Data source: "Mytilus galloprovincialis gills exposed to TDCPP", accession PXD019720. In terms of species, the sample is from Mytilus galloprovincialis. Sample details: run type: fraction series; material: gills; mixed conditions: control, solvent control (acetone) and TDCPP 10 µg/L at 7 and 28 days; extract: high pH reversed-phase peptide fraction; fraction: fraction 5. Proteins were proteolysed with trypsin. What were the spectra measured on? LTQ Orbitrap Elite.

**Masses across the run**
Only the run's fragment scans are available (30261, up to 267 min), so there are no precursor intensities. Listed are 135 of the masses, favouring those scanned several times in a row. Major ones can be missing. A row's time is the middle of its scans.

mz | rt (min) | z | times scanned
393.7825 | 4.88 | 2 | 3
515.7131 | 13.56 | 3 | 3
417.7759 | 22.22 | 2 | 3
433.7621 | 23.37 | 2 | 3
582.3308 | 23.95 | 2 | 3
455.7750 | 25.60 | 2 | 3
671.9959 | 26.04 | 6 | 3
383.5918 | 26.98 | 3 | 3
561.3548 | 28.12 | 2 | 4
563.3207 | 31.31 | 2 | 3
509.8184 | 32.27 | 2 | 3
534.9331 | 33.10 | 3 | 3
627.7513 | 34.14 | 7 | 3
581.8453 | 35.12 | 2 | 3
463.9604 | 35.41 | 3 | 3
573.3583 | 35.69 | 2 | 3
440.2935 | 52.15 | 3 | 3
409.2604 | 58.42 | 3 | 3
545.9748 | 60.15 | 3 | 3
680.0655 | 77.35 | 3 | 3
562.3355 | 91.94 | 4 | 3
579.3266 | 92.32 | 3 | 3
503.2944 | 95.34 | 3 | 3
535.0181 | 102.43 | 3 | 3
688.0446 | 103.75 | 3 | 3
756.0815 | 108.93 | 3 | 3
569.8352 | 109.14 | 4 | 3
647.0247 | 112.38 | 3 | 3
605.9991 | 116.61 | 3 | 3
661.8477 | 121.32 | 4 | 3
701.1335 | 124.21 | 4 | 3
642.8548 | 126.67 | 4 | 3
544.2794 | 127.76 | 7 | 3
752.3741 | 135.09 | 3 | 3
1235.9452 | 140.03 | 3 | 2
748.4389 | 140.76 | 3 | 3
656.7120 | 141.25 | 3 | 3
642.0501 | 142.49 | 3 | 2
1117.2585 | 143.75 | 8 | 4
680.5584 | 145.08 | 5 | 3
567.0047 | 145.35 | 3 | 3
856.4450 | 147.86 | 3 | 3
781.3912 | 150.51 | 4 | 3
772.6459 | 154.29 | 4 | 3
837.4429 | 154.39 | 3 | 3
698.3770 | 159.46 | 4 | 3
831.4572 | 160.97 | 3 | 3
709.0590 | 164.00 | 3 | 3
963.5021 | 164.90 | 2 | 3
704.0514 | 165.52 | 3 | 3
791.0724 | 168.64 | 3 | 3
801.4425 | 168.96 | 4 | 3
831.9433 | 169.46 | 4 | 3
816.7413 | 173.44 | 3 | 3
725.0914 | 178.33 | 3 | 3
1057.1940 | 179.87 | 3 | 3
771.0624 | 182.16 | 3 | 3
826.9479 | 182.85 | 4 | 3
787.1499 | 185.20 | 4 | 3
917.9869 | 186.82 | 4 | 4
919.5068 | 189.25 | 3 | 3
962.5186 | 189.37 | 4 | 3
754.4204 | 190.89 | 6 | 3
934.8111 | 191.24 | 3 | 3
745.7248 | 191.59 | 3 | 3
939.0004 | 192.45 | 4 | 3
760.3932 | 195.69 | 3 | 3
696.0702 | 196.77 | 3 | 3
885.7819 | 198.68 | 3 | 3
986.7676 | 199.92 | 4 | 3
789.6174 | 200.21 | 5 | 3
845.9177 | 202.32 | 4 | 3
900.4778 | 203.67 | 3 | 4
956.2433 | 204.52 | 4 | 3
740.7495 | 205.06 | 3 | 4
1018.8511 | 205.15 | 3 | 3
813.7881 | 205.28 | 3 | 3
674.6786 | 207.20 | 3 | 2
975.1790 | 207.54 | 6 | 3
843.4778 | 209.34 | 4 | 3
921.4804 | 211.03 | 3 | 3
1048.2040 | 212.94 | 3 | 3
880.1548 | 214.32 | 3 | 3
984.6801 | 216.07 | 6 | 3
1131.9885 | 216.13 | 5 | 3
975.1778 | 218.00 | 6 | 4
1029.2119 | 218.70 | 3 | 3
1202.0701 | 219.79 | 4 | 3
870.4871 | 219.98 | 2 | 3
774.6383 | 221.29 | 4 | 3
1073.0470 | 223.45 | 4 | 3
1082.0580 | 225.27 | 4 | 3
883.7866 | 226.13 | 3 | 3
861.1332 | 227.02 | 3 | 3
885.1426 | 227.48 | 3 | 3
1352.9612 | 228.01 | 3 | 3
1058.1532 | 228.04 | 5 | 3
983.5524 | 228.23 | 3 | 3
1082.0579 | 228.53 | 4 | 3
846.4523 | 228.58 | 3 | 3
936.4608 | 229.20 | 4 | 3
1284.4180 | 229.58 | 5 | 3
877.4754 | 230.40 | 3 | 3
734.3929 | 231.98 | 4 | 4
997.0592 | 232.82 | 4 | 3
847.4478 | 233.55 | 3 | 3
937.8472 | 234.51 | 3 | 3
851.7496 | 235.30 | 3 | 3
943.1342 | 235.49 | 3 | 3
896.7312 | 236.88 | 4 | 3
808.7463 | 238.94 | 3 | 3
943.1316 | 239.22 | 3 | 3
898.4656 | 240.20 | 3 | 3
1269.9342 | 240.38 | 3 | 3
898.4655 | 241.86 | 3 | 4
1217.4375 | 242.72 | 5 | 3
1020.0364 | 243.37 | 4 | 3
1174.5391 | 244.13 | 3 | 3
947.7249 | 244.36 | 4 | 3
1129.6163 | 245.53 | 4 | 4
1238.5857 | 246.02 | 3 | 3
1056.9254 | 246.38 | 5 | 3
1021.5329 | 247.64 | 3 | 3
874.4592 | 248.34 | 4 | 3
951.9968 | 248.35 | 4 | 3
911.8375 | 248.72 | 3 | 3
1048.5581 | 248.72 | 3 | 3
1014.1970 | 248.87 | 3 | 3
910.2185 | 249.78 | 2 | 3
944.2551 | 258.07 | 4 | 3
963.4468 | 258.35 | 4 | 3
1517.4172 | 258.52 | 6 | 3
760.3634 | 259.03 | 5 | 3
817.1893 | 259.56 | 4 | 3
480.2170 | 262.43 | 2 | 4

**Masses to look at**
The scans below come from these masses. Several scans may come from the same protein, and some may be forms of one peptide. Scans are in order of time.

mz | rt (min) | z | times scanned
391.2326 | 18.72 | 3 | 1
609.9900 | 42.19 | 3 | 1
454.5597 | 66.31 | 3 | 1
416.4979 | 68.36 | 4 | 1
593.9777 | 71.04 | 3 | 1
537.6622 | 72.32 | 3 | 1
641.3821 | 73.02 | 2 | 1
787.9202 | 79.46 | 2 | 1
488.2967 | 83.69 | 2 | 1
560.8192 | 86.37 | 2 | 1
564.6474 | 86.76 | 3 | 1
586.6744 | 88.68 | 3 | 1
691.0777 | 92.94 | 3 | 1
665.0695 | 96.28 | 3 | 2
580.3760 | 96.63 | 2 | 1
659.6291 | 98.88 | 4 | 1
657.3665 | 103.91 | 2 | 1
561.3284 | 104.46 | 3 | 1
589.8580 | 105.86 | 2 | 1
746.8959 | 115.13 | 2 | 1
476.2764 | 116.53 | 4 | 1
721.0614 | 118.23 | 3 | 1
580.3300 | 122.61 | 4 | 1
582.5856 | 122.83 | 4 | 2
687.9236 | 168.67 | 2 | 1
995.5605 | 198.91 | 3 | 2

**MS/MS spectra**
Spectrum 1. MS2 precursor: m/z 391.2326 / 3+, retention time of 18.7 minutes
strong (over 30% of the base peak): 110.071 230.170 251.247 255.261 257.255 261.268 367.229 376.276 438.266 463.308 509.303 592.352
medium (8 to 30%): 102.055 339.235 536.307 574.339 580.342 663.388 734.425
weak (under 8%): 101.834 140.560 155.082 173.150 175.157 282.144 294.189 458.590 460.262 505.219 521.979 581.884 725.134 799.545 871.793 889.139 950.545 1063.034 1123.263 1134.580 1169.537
Labelled peaks: 376.276 [y1 +K[TMT6plex]], 463.308 [y2 +S], 592.352 [y3 +E], 663.388 [y4 +A], 734.425 [y5 +A], 367.229 [b1 +[TMT6plex]-H], 438.266 [b2 +A], 509.303 [b3 +A], 580.342 [b4 +A], 574.339 [y3-H2O], 339.235 [a1], 102.055 [immonium E], 110.071 [immonium H], 230.170 [cleaved tag]
What it could be:
1. [TMT6plex]-HAAAESK[TMT6plex] | firm
Source protein: Importin-7 (MGAL_10B021751, A0A8B6CT69)

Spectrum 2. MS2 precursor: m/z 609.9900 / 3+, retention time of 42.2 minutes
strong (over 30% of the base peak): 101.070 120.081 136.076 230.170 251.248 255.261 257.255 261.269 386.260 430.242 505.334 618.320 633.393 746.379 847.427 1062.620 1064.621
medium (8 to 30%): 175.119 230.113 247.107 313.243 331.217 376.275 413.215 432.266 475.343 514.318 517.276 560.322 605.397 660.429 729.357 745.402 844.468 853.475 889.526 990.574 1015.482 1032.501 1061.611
Labelled peaks: 175.119 [y1 +R], 430.242 [y4 +PAS], 517.276 [y5 +S], 618.320 [y6 +T], 746.379 [y7 +Q], 847.427 [y8 +T], 1032.501 [y10 +GQ], 505.334 [b2 +FK[TMT6plex]], 633.393 [b3 +Q], 853.475 [b5 +YG], 413.215 [y4-NH3], 729.357 [y7-NH3], 1015.482 [y10-NH3], 605.397 [a3], 230.113 [internal QT], 101.070 [immonium Q], 120.081 [immonium F], 136.076 [immonium Y], 230.170 [cleaved tag]
What it could be:
1. FK[TMT6plex]QYGQTQTSPASR | firm
Source protein: LIM zinc-binding domain-containing protein (MGAL_10B005440, A0A8B6GV25)

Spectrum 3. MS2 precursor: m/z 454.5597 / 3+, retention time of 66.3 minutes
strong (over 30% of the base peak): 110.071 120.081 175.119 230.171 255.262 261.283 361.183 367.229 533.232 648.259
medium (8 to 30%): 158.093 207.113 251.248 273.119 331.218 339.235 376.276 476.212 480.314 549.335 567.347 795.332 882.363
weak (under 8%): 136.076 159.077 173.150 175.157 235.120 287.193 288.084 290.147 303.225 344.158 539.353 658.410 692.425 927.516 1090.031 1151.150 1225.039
Labelled peaks: 175.119 [y1 +R], 290.147 [y2 +D], 361.183 [y3 +A], 476.212 [y4 +D], 533.232 [y5 +G], 648.259 [y6 +D], 795.332 [y7 +F], 882.363 [y8 +S], 367.229 [b1 +[TMT6plex]-H], 480.314 [b2 +L], 567.347 [b3 +S], 158.093 [y1-NH3], 273.119 [y2-NH3], 344.158 [y3-NH3], 549.335 [b3-H2O], 339.235 [a1], 539.353 [a3], 288.084 [internal DGD], 110.071 [immonium H], 120.081 [immonium F], 230.171 [cleaved tag]
What it could be:
1. [TMT6plex]-HLSFDGDADR | firm
Source protein: Phosphoacetylglucosamine mutase (MGAL_10B002635, A0A8B6DE11)

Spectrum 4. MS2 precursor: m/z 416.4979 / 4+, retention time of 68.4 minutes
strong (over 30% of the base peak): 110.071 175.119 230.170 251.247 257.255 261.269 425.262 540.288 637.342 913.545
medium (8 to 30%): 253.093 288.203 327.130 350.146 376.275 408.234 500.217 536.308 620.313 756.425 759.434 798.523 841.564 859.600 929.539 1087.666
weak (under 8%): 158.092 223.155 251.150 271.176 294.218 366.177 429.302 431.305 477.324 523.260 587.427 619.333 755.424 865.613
Labelled peaks: 175.119 [y1 +R], 288.203 [y2 +L], 425.262 [y3 +H], 540.288 [y4 +D], 637.342 [y5 +P], 587.427 [b1 +[TMT6plex]-K[TMT6plex]], 294.218 [b1^2], 798.523 [b3 +PN], 913.545 [b4 +D], 158.092 [y1-NH3], 271.176 [y2-NH3], 408.234 [y3-NH3], 523.260 [y4-NH3], 619.333 [y5-H2O], 620.313 [y5-NH3], 223.155 [internal HL-CO], 251.150 [internal HL], 253.093 [internal DH], 327.130 [internal PND], 350.146 [internal PDH], 366.177 [internal DHL], 110.071 [immonium H], 230.170 [cleaved tag]
What it could be:
1. [TMT6plex]-K[TMT6plex]PNDLPDHLR | firm
Source protein: Peroxin-19 (MGAL_10B046529, A0A8B6H8H9)

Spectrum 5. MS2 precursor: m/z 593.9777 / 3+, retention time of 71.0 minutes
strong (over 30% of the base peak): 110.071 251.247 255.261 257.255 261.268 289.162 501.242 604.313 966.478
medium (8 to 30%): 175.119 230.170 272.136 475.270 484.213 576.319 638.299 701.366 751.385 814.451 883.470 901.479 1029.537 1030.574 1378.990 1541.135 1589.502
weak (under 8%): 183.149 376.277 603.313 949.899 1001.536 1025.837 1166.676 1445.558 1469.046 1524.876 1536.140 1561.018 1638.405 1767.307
Labelled peaks: 175.119 [y1 +R], 289.162 [y2 +N], 501.242 [y4 +PD], 638.299 [y5 +H], 751.385 [y6 +L], 966.478 [y8 +SQ], 475.270 [b3 +[TMT6plex]-STG], 604.313 [b4 +E], 701.366 [b5 +P], 814.451 [b6 +L], 901.479 [b7 +S], 1029.537 [b8 +Q], 272.136 [y2-NH3], 484.213 [y4-NH3], 883.470 [b7-H2O], 576.319 [a4], 110.071 [immonium H], 230.170 [cleaved tag]
What it could be:
1. [TMT6plex]-STGEPLSQLHPDNR | firm
Source protein: Leucine-rich PPR motif-containing protein, mitochondrial (MGAL_10B060224, A0A8B6CJW3)

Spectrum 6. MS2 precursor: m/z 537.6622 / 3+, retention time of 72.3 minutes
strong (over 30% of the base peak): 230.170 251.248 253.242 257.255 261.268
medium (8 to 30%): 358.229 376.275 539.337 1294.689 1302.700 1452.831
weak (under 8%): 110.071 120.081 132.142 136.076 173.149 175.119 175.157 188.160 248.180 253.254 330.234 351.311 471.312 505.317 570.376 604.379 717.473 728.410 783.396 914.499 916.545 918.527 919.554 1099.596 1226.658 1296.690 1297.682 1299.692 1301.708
Labelled peaks: 376.275 [y1 +K[TMT6plex]], 539.337 [y2 +Y], 358.229 [b1 +[TMT6plex]-Q], 471.312 [b2 +L], 330.234 [a1], 136.076 [immonium Y], 230.170 [cleaved tag]
What it could be:
1. [TMT6plex]-QLK[TMT6plex]EDYK[TMT6plex] | fair
Source protein: OTU domain-containing protein (MGAL_10B059313, A0A8B6EVV0), if the peptide is right

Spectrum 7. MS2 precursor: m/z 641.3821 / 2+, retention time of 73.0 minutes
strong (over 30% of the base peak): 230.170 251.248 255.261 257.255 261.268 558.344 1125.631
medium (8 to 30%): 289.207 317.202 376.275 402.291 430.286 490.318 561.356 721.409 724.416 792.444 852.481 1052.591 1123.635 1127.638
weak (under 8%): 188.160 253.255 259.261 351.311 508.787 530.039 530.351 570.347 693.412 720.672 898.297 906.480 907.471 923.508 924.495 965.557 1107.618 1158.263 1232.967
Labelled peaks: 376.275 [y1 +K[TMT6plex]], 490.318 [y2 +N], 561.356 [y3 +A], 724.416 [y4 +Y], 852.481 [y5 +Q], 965.557 [y6 +I], 317.202 [b1 +[TMT6plex]-S], 430.286 [b2 +I], 558.344 [b3 +Q], 721.409 [b4 +Y], 792.444 [b5 +A], 906.480 [b6 +N], 289.207 [a1], 402.291 [a2], 530.351 [a3], 693.412 [a4], 230.170 [cleaved tag]
What it could be:
1. [TMT6plex]-SIQYANK[TMT6plex] | firm
Source protein: Cytochrome P450, family 20, subfamily A (MGAL_10B066262, A0A8B6EUB2)

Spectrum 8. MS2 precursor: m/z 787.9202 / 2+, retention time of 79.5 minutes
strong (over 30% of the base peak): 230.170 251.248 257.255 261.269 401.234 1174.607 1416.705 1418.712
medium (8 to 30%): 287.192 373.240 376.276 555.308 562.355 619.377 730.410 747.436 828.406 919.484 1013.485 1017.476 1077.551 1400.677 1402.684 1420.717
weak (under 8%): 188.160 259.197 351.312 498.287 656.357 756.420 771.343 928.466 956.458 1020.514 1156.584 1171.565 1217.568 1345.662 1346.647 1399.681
Labelled peaks: 376.276 [y1 +K[TMT6plex]], 562.355 [y2 +W], 619.377 [y3 +G], 747.436 [y4 +Q], 919.484 [y6 +GD], 1077.551 [y8 +GT], 1174.607 [y9 +P], 287.192 [b1 +[TMT6plex]-G], 401.234 [b2 +N], 498.287 [b3 +P], 555.308 [b4 +G], 656.357 [b5 +T], 828.406 [b7 +GD], 956.458 [b8 +Q], 1013.485 [b9 +G], 730.410 [y4-NH3], 259.197 [a1], 373.240 [a2], 928.466 [a8], 230.170 [cleaved tag]
What it could be:
1. [TMT6plex]-GNPGTGDQGWK[TMT6plex] | firm
Source protein: RNA helicase (MGAL_10B063379, A0A126Q9D7)

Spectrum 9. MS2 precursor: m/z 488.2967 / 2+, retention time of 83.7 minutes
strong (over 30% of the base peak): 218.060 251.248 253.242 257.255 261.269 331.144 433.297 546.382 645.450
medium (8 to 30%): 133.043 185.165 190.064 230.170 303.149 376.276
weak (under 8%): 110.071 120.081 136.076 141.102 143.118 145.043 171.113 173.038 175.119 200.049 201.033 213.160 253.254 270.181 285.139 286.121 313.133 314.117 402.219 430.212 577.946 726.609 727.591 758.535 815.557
Labelled peaks: 376.276 [y1 +K[TMT6plex]], 433.297 [y2 +G], 546.382 [y3 +I], 645.450 [y4 +V], 758.535 [y5 +L], 815.557 [y6 +G], 218.060 [b2 +C[Carbamidomethyl]G], 331.144 [b3 +L], 430.212 [b4 +V], 200.049 [b2-H2O], 313.133 [b3-H2O], 133.043 [a1], 190.064 [a2], 303.149 [a3], 402.219 [a4], 143.118 [internal GL-CO], 171.113 [internal GL], 185.165 [internal LV-CO], 213.160 [internal LV], 270.181 [internal GLV], 230.170 [cleaved tag]
What it could be:
1. C[Carbamidomethyl]GLVIGK[TMT6plex] | firm
Source protein: Far upstream element-binding protein (MGAL_10B027877, A0A8B6FWW3)

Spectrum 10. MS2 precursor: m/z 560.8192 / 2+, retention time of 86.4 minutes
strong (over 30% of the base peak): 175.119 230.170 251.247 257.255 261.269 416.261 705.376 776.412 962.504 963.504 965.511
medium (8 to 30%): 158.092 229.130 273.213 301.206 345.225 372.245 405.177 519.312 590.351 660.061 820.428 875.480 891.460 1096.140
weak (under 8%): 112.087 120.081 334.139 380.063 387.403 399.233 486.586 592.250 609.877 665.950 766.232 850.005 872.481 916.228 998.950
Labelled peaks: 175.119 [y1 +R], 345.225 [y3 +VA], 416.261 [y4 +A], 820.428 [y8], 301.206 [b1 +[TMT6plex]-A], 372.245 [b2 +A], 519.312 [b3 +F], 590.351 [b4 +A], 705.376 [b5 +D], 776.412 [b6 +A], 875.480 [b7 +V], 158.092 [y1-NH3], 229.130 [y2-NH3], 399.233 [y4-NH3], 273.213 [a1], 334.139 [internal FAD], 405.177 [internal AFAD], 112.087 [immonium R-NH3], 120.081 [immonium F], 230.170 [cleaved tag]
What it could be:
1. [TMT6plex]-AAFADAVAR | firm
Source protein: Far upstream element-binding protein (MGAL_10B027877, A0A8B6FWW3)

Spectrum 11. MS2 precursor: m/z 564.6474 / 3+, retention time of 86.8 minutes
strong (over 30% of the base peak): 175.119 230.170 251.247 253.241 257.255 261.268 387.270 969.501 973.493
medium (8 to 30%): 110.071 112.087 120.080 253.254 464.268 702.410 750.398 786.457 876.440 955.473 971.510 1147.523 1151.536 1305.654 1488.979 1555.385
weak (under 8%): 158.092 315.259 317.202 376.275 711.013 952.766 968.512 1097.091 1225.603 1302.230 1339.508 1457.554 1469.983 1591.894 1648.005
Labelled peaks: 175.119 [y1 +R], 387.270 [y3 +IV], 876.440 [y8], 973.493 [y9 +P], 317.202 [b1 +[TMT6plex]-S], 464.268 [b2 +F], 1305.654 [b10], 158.092 [y1-NH3], 955.473 [y9-H2O], 702.410 [b4-NH3], 750.398 [b12-H2O^2], 112.087 [immonium R-NH3], 120.080 [immonium F], 230.170 [cleaved tag]
What it could be:
1. [TMT6plex]-SFVRPSGTEDIVR | firm
Source protein: Phosphoacetylglucosamine mutase (MGAL_10B002635, A0A8B6DE11)

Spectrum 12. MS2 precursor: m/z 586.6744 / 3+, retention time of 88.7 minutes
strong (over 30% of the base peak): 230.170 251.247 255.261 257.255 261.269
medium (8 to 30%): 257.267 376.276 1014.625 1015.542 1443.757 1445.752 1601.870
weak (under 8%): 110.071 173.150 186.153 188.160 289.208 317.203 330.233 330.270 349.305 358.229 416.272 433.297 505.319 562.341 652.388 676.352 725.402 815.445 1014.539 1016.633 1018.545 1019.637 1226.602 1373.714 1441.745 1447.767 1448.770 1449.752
Labelled peaks: 376.276 [y1 +K[TMT6plex]], 433.297 [y2 +G], 562.341 [y3 +E], 725.402 [y4 +Y], 317.203 [b1 +[TMT6plex]-S], 416.272 [b2 +V], 676.352 [b4 +ME], 289.208 [a1], 230.170 [cleaved tag]
What it could be:
1. [TMT6plex]-SVMEK[TMT6plex]YEGK[TMT6plex] | good
Source protein: LIM zinc-binding domain-containing protein (MGAL_10B005440, A0A8B6GV25)

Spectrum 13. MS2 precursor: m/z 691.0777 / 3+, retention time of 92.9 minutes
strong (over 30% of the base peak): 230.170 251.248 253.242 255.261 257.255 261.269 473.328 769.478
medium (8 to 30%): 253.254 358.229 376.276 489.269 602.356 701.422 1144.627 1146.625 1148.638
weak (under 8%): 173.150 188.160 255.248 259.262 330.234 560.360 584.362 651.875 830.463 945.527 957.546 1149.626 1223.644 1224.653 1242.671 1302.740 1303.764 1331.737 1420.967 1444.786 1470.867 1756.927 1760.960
Labelled peaks: 376.276 [y1 +K[TMT6plex]], 473.328 [y2 +P], 769.478 [y5 +PAQ], 358.229 [b1 +[TMT6plex]-Q], 489.269 [b2 +M], 602.356 [b3 +I], 701.422 [b4 +V], 830.463 [b5 +E], 1302.740 [b7 +K[TMT6plex]D], 651.875 [b7^2], 584.362 [y3-NH3], 330.234 [a1], 230.170 [cleaved tag]
What it could be:
1. [TMT6plex]-QMIVEK[TMT6plex]DPAQPK[TMT6plex] | firm
Source protein: Peroxin-19 (MGAL_10B046529, A0A8B6H8H9)

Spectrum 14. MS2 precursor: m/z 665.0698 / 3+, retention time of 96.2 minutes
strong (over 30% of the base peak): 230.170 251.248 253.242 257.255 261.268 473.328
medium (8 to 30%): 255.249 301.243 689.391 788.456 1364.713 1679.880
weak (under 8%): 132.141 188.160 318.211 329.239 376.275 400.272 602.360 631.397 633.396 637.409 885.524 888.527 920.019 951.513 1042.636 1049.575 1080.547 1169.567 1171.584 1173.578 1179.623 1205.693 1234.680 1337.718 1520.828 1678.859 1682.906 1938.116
Labelled peaks: 376.275 [y1 +K[TMT6plex]], 473.328 [y2 +P], 602.360 [y3 +E], 689.391 [y4 +S], 788.456 [y5 +V], 951.513 [y6 +Y], 1080.547 [y7 +E], 1179.623 [y8 +V], 329.239 [b1 +[TMT6plex]-V], 400.272 [b2 +A], 1042.636 [b6], 1205.693 [b7 +Y], 1520.828 [b10 +VSE], 301.243 [a1]
What it could be:
1. [TMT6plex]-VAGK[TMT6plex]VEYVSEPK[TMT6plex] | firm
Source protein: LIM zinc-binding domain-containing protein (MGAL_10B005440, A0A8B6GV25)

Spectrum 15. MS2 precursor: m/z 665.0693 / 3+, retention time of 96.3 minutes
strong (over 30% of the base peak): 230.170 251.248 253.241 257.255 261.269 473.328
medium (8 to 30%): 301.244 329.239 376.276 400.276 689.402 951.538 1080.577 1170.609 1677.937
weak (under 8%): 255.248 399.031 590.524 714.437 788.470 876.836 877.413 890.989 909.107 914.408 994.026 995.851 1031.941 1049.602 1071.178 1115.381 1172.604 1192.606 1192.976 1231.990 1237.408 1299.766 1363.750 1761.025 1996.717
Same precursor as scan 14 and at about the same time. Shared peaks include scan 14's b1, b2, y1, y2, y4 and y5.
Labelled peaks: 376.276 [y1 +K[TMT6plex]], 473.328 [y2 +P], 689.402 [y4 +SE], 788.470 [y5 +V], 951.538 [y6 +Y], 1080.577 [y7 +E], 329.239 [b1 +[TMT6plex]-V], 400.276 [b2 +A], 301.244 [a1], 230.170 [cleaved tag]
What it could be:
1. [TMT6plex]-VAGK[TMT6plex]VEYVSEPK[TMT6plex] | firm
Source protein: LIM zinc-binding domain-containing protein (MGAL_10B005440, A0A8B6GV25)

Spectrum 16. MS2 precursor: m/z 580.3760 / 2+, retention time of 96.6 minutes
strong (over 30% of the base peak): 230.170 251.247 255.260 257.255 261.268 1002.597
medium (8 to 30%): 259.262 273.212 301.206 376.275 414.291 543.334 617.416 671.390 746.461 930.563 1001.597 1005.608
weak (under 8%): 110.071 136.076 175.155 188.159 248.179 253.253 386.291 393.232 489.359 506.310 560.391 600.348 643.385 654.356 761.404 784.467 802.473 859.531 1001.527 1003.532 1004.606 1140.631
Labelled peaks: 376.275 [y1 +K[TMT6plex]], 489.359 [y2 +L], 560.391 [y3 +A], 617.416 [y4 +G], 746.461 [y5 +E], 859.531 [y6 +L], 301.206 [b1 +[TMT6plex]-A], 414.291 [b2 +L], 543.334 [b3 +E], 600.348 [b4 +G], 671.390 [b5 +A], 784.467 [b6 +L], 273.212 [a1], 386.291 [a2], 230.170 [cleaved tag]
What it could be:
1. [TMT6plex]-ALEGALK[TMT6plex] | firm
Source protein: Kinesin-like protein (MGAL_10B045046, A0A8B6GL53)

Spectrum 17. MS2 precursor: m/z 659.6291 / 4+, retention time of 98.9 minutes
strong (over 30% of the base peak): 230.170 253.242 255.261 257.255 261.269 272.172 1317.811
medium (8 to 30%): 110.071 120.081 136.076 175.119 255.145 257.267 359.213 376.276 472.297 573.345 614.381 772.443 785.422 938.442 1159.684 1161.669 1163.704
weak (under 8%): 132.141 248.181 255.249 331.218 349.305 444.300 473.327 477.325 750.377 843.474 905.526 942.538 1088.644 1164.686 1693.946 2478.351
Labelled peaks: 175.119 [y1 +R], 272.172 [y2 +P], 750.377 [y6], 359.213 [b1 +[TMT6plex]-E], 472.297 [b2 +L], 573.345 [b3 +T], 785.422 [b5 +PD], 255.145 [y2-NH3], 331.218 [a1], 444.300 [a2], 136.076 [immonium Y], 230.170 [cleaved tag]
What it could be:
1. [TMT6plex]-ELTPDK[TMT6plex]TGK[TMT6plex]VEYVSEPR | good
Source protein: LIM zinc-binding domain-containing protein (MGAL_10B005440, A0A8B6GV25)

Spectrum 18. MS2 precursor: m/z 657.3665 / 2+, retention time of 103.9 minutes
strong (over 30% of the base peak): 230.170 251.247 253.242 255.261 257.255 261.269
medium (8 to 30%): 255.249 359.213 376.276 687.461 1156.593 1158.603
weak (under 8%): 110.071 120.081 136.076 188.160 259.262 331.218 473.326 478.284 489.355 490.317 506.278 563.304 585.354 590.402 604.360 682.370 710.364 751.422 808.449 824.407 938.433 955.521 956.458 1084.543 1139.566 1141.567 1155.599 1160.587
Labelled peaks: 376.276 [y1 +K[TMT6plex]], 490.317 [y2 +N], 604.360 [y3 +N], 751.422 [y4 +F], 808.449 [y5 +G], 955.521 [y6 +F], 359.213 [b1 +[TMT6plex]-E], 506.278 [b2 +F], 563.304 [b3 +G], 710.364 [b4 +F], 824.407 [b5 +N], 331.218 [a1], 478.284 [a2], 682.370 [a4], 120.081 [immonium F], 230.170 [cleaved tag]
What it could be:
1. [TMT6plex]-EFGFNNK[TMT6plex] | good
Source protein: Uncharacterized protein (MGAL_10B022556, A0A8B6GDC8)

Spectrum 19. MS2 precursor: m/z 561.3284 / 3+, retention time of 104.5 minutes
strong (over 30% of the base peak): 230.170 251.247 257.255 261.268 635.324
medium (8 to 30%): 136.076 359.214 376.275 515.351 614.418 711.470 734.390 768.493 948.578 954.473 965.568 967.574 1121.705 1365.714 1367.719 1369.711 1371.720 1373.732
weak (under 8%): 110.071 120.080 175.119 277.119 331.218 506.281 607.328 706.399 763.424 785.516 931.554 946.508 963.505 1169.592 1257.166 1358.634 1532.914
Labelled peaks: 376.275 [y1 +K[TMT6plex]], 785.516 [y5], 948.578 [y6 +Y], 359.214 [b1 +[TMT6plex]-E], 506.281 [b2 +F], 635.324 [b3 +E], 734.390 [b4 +V], 954.473 [b6 +YG], 515.351 [y2-NH3], 614.418 [y3-NH3], 711.470 [y4-NH3], 768.493 [y5-NH3], 931.554 [y6-NH3], 331.218 [a1], 607.328 [a3], 706.399 [a4], 120.080 [immonium F], 136.076 [immonium Y], 230.170 [cleaved tag]
What it could be:
1. [TMT6plex]-EFEVYGPVRK[TMT6plex] | firm
Source protein: U1 small nuclear ribonucleoprotein 70 kDa (MGAL_10B040746, A0A8B6CQK7)

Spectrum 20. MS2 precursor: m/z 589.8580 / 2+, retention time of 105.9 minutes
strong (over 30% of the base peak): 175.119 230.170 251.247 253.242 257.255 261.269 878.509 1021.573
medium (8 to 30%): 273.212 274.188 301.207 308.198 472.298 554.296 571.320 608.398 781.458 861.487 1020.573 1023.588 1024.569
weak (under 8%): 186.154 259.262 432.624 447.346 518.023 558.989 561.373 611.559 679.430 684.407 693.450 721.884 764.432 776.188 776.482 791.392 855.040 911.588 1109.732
Labelled peaks: 175.119 [y1 +R], 571.320 [y5], 684.407 [y6 +L], 781.458 [y7 +P], 878.509 [y8 +P], 301.207 [b1 +[TMT6plex]-A], 608.398 [b4 +PPL], 776.482 [b6 +PA], 554.296 [y5-NH3], 764.432 [y7-NH3], 861.487 [y8-NH3], 273.212 [a1], 308.198 [internal PPL], 230.170 [cleaved tag]
What it could be:
1. [TMT6plex]-APPLPAIDR | firm
Source protein: Basal body-orientation factor 1 (MGAL_10B061481, A0A8B6CBQ6)

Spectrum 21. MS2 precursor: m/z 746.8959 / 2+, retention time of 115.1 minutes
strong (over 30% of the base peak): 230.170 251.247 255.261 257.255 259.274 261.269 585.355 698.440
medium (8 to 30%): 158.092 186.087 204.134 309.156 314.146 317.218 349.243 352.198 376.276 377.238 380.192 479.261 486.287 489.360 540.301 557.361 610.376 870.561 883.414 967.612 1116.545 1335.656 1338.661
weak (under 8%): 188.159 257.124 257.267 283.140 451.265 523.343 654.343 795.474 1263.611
Labelled peaks: 376.276 [y1 +K[TMT6plex]], 523.343 [y2 +F], 610.376 [y3 +S], 1116.545 [y7], 377.238 [b1 +[TMT6plex]-F], 540.301 [b2 +Y], 654.343 [b3 +N], 883.414 [b5 +ND], 349.243 [a1], 230.170 [cleaved tag]
What it could be:
1. [TMT6plex]-FYNNDSFK[TMT6plex] | good
Source protein: Peroxin-19 (MGAL_10B046529, A0A8B6H8H9)

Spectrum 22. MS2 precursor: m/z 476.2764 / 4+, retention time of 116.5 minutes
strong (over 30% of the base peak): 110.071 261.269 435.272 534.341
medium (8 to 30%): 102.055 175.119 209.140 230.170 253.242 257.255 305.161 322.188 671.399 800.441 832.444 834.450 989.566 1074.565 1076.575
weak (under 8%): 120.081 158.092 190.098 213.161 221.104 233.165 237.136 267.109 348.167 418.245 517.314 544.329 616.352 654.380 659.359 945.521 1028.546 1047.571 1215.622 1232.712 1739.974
Labelled peaks: 175.119 [y1 +R], 322.188 [y2 +F], 435.272 [y3 +L], 534.341 [y4 +V], 671.399 [y5 +H], 800.441 [y6 +E], 1028.546 [y8 +DL], 989.566 [b5], 616.352 [b7^2 +LE], 158.092 [y1-NH3], 305.161 [y2-NH3], 418.245 [y3-NH3], 517.314 [y4-NH3], 654.380 [y5-NH3], 209.140 [internal HV-CO], 213.161 [internal VL], 237.136 [internal HV], 267.109 [internal EH], 544.329 [internal K[TMT6plex]GE], 659.359 [internal K[TMT6plex]GED], 102.055 [immonium E], 110.071 [immonium H], 120.081 [immonium F], 230.170 [cleaved tag]
What it could be:
1. [TMT6plex]-TK[TMT6plex]GEDLEHVLFR | firm
Source protein: Phosphoacetylglucosamine mutase (MGAL_10B002635, A0A8B6DE11)

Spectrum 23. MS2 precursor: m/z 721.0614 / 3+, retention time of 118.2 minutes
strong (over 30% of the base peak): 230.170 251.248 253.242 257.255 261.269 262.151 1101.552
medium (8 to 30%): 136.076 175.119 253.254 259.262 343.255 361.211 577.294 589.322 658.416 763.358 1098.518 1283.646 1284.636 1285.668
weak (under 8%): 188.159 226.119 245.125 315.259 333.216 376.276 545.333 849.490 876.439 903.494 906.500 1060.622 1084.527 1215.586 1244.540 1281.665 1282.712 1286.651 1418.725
Labelled peaks: 175.119 [y1 +R], 262.151 [y2 +S], 577.294 [y5 +LSD], 763.358 [y7 +AD], 876.439 [y8 +I], 1101.552 [y10 +PQ], 1215.586 [y11 +N], 361.211 [b1 +[TMT6plex]-M], 589.322 [b3 +LD], 1060.622 [b5 +K[TMT6plex]N], 849.490 [b11^2], 245.125 [y2-NH3], 1084.527 [y10-NH3], 333.216 [a1], 230.170 [cleaved tag]
What it could be:
1. [TMT6plex]-MLDK[TMT6plex]NPQIADLSDSR | firm
Source protein: Mitochondria-eating protein C-terminal domain-containing protein (MGAL_10B059209, A0A8B6EGV7)

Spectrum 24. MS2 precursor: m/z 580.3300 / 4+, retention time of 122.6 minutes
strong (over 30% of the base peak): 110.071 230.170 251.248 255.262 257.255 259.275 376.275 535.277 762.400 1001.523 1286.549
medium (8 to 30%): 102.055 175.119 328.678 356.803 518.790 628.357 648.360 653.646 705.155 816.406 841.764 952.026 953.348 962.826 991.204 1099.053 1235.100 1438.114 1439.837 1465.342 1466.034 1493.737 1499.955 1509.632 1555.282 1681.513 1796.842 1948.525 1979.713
Labelled peaks: 376.275 [y1 +K[TMT6plex]], 628.357 [y3 +DH], 535.277 [b3 +[TMT6plex]-MSS], 648.360 [b4 +L], 762.400 [b5 +N], 102.055 [immonium E], 110.071 [immonium H], 230.170 [cleaved tag]
What it could be:
1. [TMT6plex]-MSSLNETIK[TMT6plex]DIDHK[TMT6plex] | fair
Source protein: Kinesin-like protein (MGAL_10B045046, A0A8B6GL53), if the peptide is right

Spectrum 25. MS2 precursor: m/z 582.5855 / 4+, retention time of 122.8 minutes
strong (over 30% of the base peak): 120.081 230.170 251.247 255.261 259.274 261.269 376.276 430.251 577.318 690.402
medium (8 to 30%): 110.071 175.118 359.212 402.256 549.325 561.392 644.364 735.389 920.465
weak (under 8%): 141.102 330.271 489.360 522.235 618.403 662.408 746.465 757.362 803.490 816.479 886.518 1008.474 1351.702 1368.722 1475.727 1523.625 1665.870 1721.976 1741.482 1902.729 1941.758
Labelled peaks: none
What it could be: unidentified

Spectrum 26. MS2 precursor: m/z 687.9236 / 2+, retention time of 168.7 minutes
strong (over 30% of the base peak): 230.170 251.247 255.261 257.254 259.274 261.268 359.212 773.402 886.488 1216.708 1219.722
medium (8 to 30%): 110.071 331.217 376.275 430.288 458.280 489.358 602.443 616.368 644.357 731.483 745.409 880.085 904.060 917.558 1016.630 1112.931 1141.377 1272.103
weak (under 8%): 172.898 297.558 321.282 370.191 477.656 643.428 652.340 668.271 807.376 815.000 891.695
Labelled peaks: 376.275 [y1 +K[TMT6plex]], 489.358 [y2 +L], 602.443 [y3 +L], 731.483 [y4 +E], 917.558 [y5 +W], 1016.630 [y6 +V], 359.212 [b1 +[TMT6plex]-E], 458.280 [b2 +V], 644.357 [b3 +W], 773.402 [b4 +E], 886.488 [b5 +L], 331.217 [a1], 430.288 [a2], 616.368 [a3], 745.409 [a4], 230.170 [cleaved tag]
What it could be:
1. [TMT6plex]-EVWELLK[TMT6plex] | firm
Source protein: Androglobin (MGAL_10B065436, A0A8B6EPP0)

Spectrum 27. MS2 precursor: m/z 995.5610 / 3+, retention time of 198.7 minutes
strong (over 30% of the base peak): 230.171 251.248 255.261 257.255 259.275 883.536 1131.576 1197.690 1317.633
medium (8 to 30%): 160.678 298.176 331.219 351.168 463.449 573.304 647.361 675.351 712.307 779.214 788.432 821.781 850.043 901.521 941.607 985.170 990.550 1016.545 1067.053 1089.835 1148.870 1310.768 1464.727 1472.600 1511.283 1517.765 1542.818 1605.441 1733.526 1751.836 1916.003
Labelled peaks: 883.536 [y8], 1197.690 [y11 +SNI], 1310.768 [y12 +L], 331.219 [b1 +[TMT6plex]-T], 675.351 [b4 +ESQ], 788.432 [b5 +L], 901.521 [b6 +L], 1016.545 [b7 +D], 1131.576 [b8 +D], 1317.633 [b10 +AD], 298.176 [internal PVT], 230.171 [cleaved tag]
What it could be:
1. [TMT6plex]-TESQLLDDADK[TMT6plex]LSNIPVTIIQGR | good
Source protein: Proline iminopeptidase (MGAL_10B006652, A0A8B6FIV8)

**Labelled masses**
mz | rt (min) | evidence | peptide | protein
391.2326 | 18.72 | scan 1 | [TMT6plex]-HAAAESK[TMT6plex] | Importin-7 (A0A8B6CT69)
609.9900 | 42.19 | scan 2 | FK[TMT6plex]QYGQTQTSPASR | LIM zinc-binding domain-containing protein (A0A8B6GV25)
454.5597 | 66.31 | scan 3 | [TMT6plex]-HLSFDGDADR | Phosphoacetylglucosamine mutase (A0A8B6DE11)
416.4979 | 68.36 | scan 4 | [TMT6plex]-K[TMT6plex]PNDLPDHLR | Peroxin-19 (A0A8B6H8H9)
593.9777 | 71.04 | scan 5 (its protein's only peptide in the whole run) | [TMT6plex]-STGEPLSQLHPDNR | Leucine-rich PPR motif-containing protein, mitochondrial (A0A8B6CJW3) (rests on one peptide)
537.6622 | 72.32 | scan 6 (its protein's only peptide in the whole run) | [TMT6plex]-QLK[TMT6plex]EDYK[TMT6plex] (uncertain) | OTU domain-containing protein (A0A8B6EVV0), if the peptide is right (rests on one peptide)
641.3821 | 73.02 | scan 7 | [TMT6plex]-SIQYANK[TMT6plex] | Cytochrome P450, family 20, subfamily A (A0A8B6EUB2)
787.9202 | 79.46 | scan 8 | [TMT6plex]-GNPGTGDQGWK[TMT6plex] | RNA helicase (A0A126Q9D7)
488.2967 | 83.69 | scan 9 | C[Carbamidomethyl]GLVIGK[TMT6plex] | Far upstream element-binding protein (A0A8B6FWW3)
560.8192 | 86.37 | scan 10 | [TMT6plex]-AAFADAVAR | Far upstream element-binding protein (A0A8B6FWW3)
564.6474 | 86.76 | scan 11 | [TMT6plex]-SFVRPSGTEDIVR | Phosphoacetylglucosamine mutase (A0A8B6DE11)
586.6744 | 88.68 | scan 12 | [TMT6plex]-SVMEK[TMT6plex]YEGK[TMT6plex] | LIM zinc-binding domain-containing protein (A0A8B6GV25)
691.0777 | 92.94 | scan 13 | [TMT6plex]-QMIVEK[TMT6plex]DPAQPK[TMT6plex] | Peroxin-19 (A0A8B6H8H9)
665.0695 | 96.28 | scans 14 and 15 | [TMT6plex]-VAGK[TMT6plex]VEYVSEPK[TMT6plex] | LIM zinc-binding domain-containing protein (A0A8B6GV25)
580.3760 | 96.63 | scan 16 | [TMT6plex]-ALEGALK[TMT6plex] | Kinesin-like protein (A0A8B6GL53)
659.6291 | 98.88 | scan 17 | [TMT6plex]-ELTPDK[TMT6plex]TGK[TMT6plex]VEYVSEPR | LIM zinc-binding domain-containing protein (A0A8B6GV25)
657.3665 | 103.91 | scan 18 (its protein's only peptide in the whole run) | [TMT6plex]-EFGFNNK[TMT6plex] | Uncharacterized protein (A0A8B6GDC8) (rests on one peptide)
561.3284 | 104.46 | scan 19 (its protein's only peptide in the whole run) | [TMT6plex]-EFEVYGPVRK[TMT6plex] | U1 small nuclear ribonucleoprotein 70 kDa (A0A8B6CQK7) (rests on one peptide)
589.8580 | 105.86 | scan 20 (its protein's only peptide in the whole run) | [TMT6plex]-APPLPAIDR | Basal body-orientation factor 1 (A0A8B6CBQ6) (rests on one peptide)
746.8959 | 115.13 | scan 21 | [TMT6plex]-FYNNDSFK[TMT6plex] | Peroxin-19 (A0A8B6H8H9)
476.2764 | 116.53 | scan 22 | [TMT6plex]-TK[TMT6plex]GEDLEHVLFR | Phosphoacetylglucosamine mutase (A0A8B6DE11)
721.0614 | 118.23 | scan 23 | [TMT6plex]-MLDK[TMT6plex]NPQIADLSDSR | Mitochondria-eating protein C-terminal domain-containing protein (A0A8B6EGV7)
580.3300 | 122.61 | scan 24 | [TMT6plex]-MSSLNETIK[TMT6plex]DIDHK[TMT6plex] (uncertain) | Kinesin-like protein (A0A8B6GL53), if the peptide is right
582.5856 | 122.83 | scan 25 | not assigned | -
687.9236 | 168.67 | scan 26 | [TMT6plex]-EVWELLK[TMT6plex] | Androglobin (A0A8B6EPP0)
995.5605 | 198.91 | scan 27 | [TMT6plex]-TESQLLDDADK[TMT6plex]LSNIPVTIIQGR | Proline iminopeptidase (A0A8B6FIV8)

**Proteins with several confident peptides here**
- Scans 2, 12, 14, 15 and 17: 4 peptides of LIM zinc-binding domain-containing protein (MGAL_10B005440, A0A8B6GV25). These scans cover residues 131-142, 224-232, 252-268 and 392-405 of its 700 residues.
- Scans 3, 11 and 22: 3 peptides of Phosphoacetylglucosamine mutase (MGAL_10B002635, A0A8B6DE11). These scans cover residues 82-93, 322-331 and 545-557 of its 591 residues.
- Scans 4, 13 and 21: 3 peptides of Peroxin-19 (MGAL_10B046529, A0A8B6H8H9). These scans cover residues 68-75, 133-144 and 510-519 of its 797 residues.
- Scans 9 and 10: 2 peptides of Far upstream element-binding protein (MGAL_10B027877, A0A8B6FWW3). These scans cover residues 14-22 and 433-439 of its 727 residues.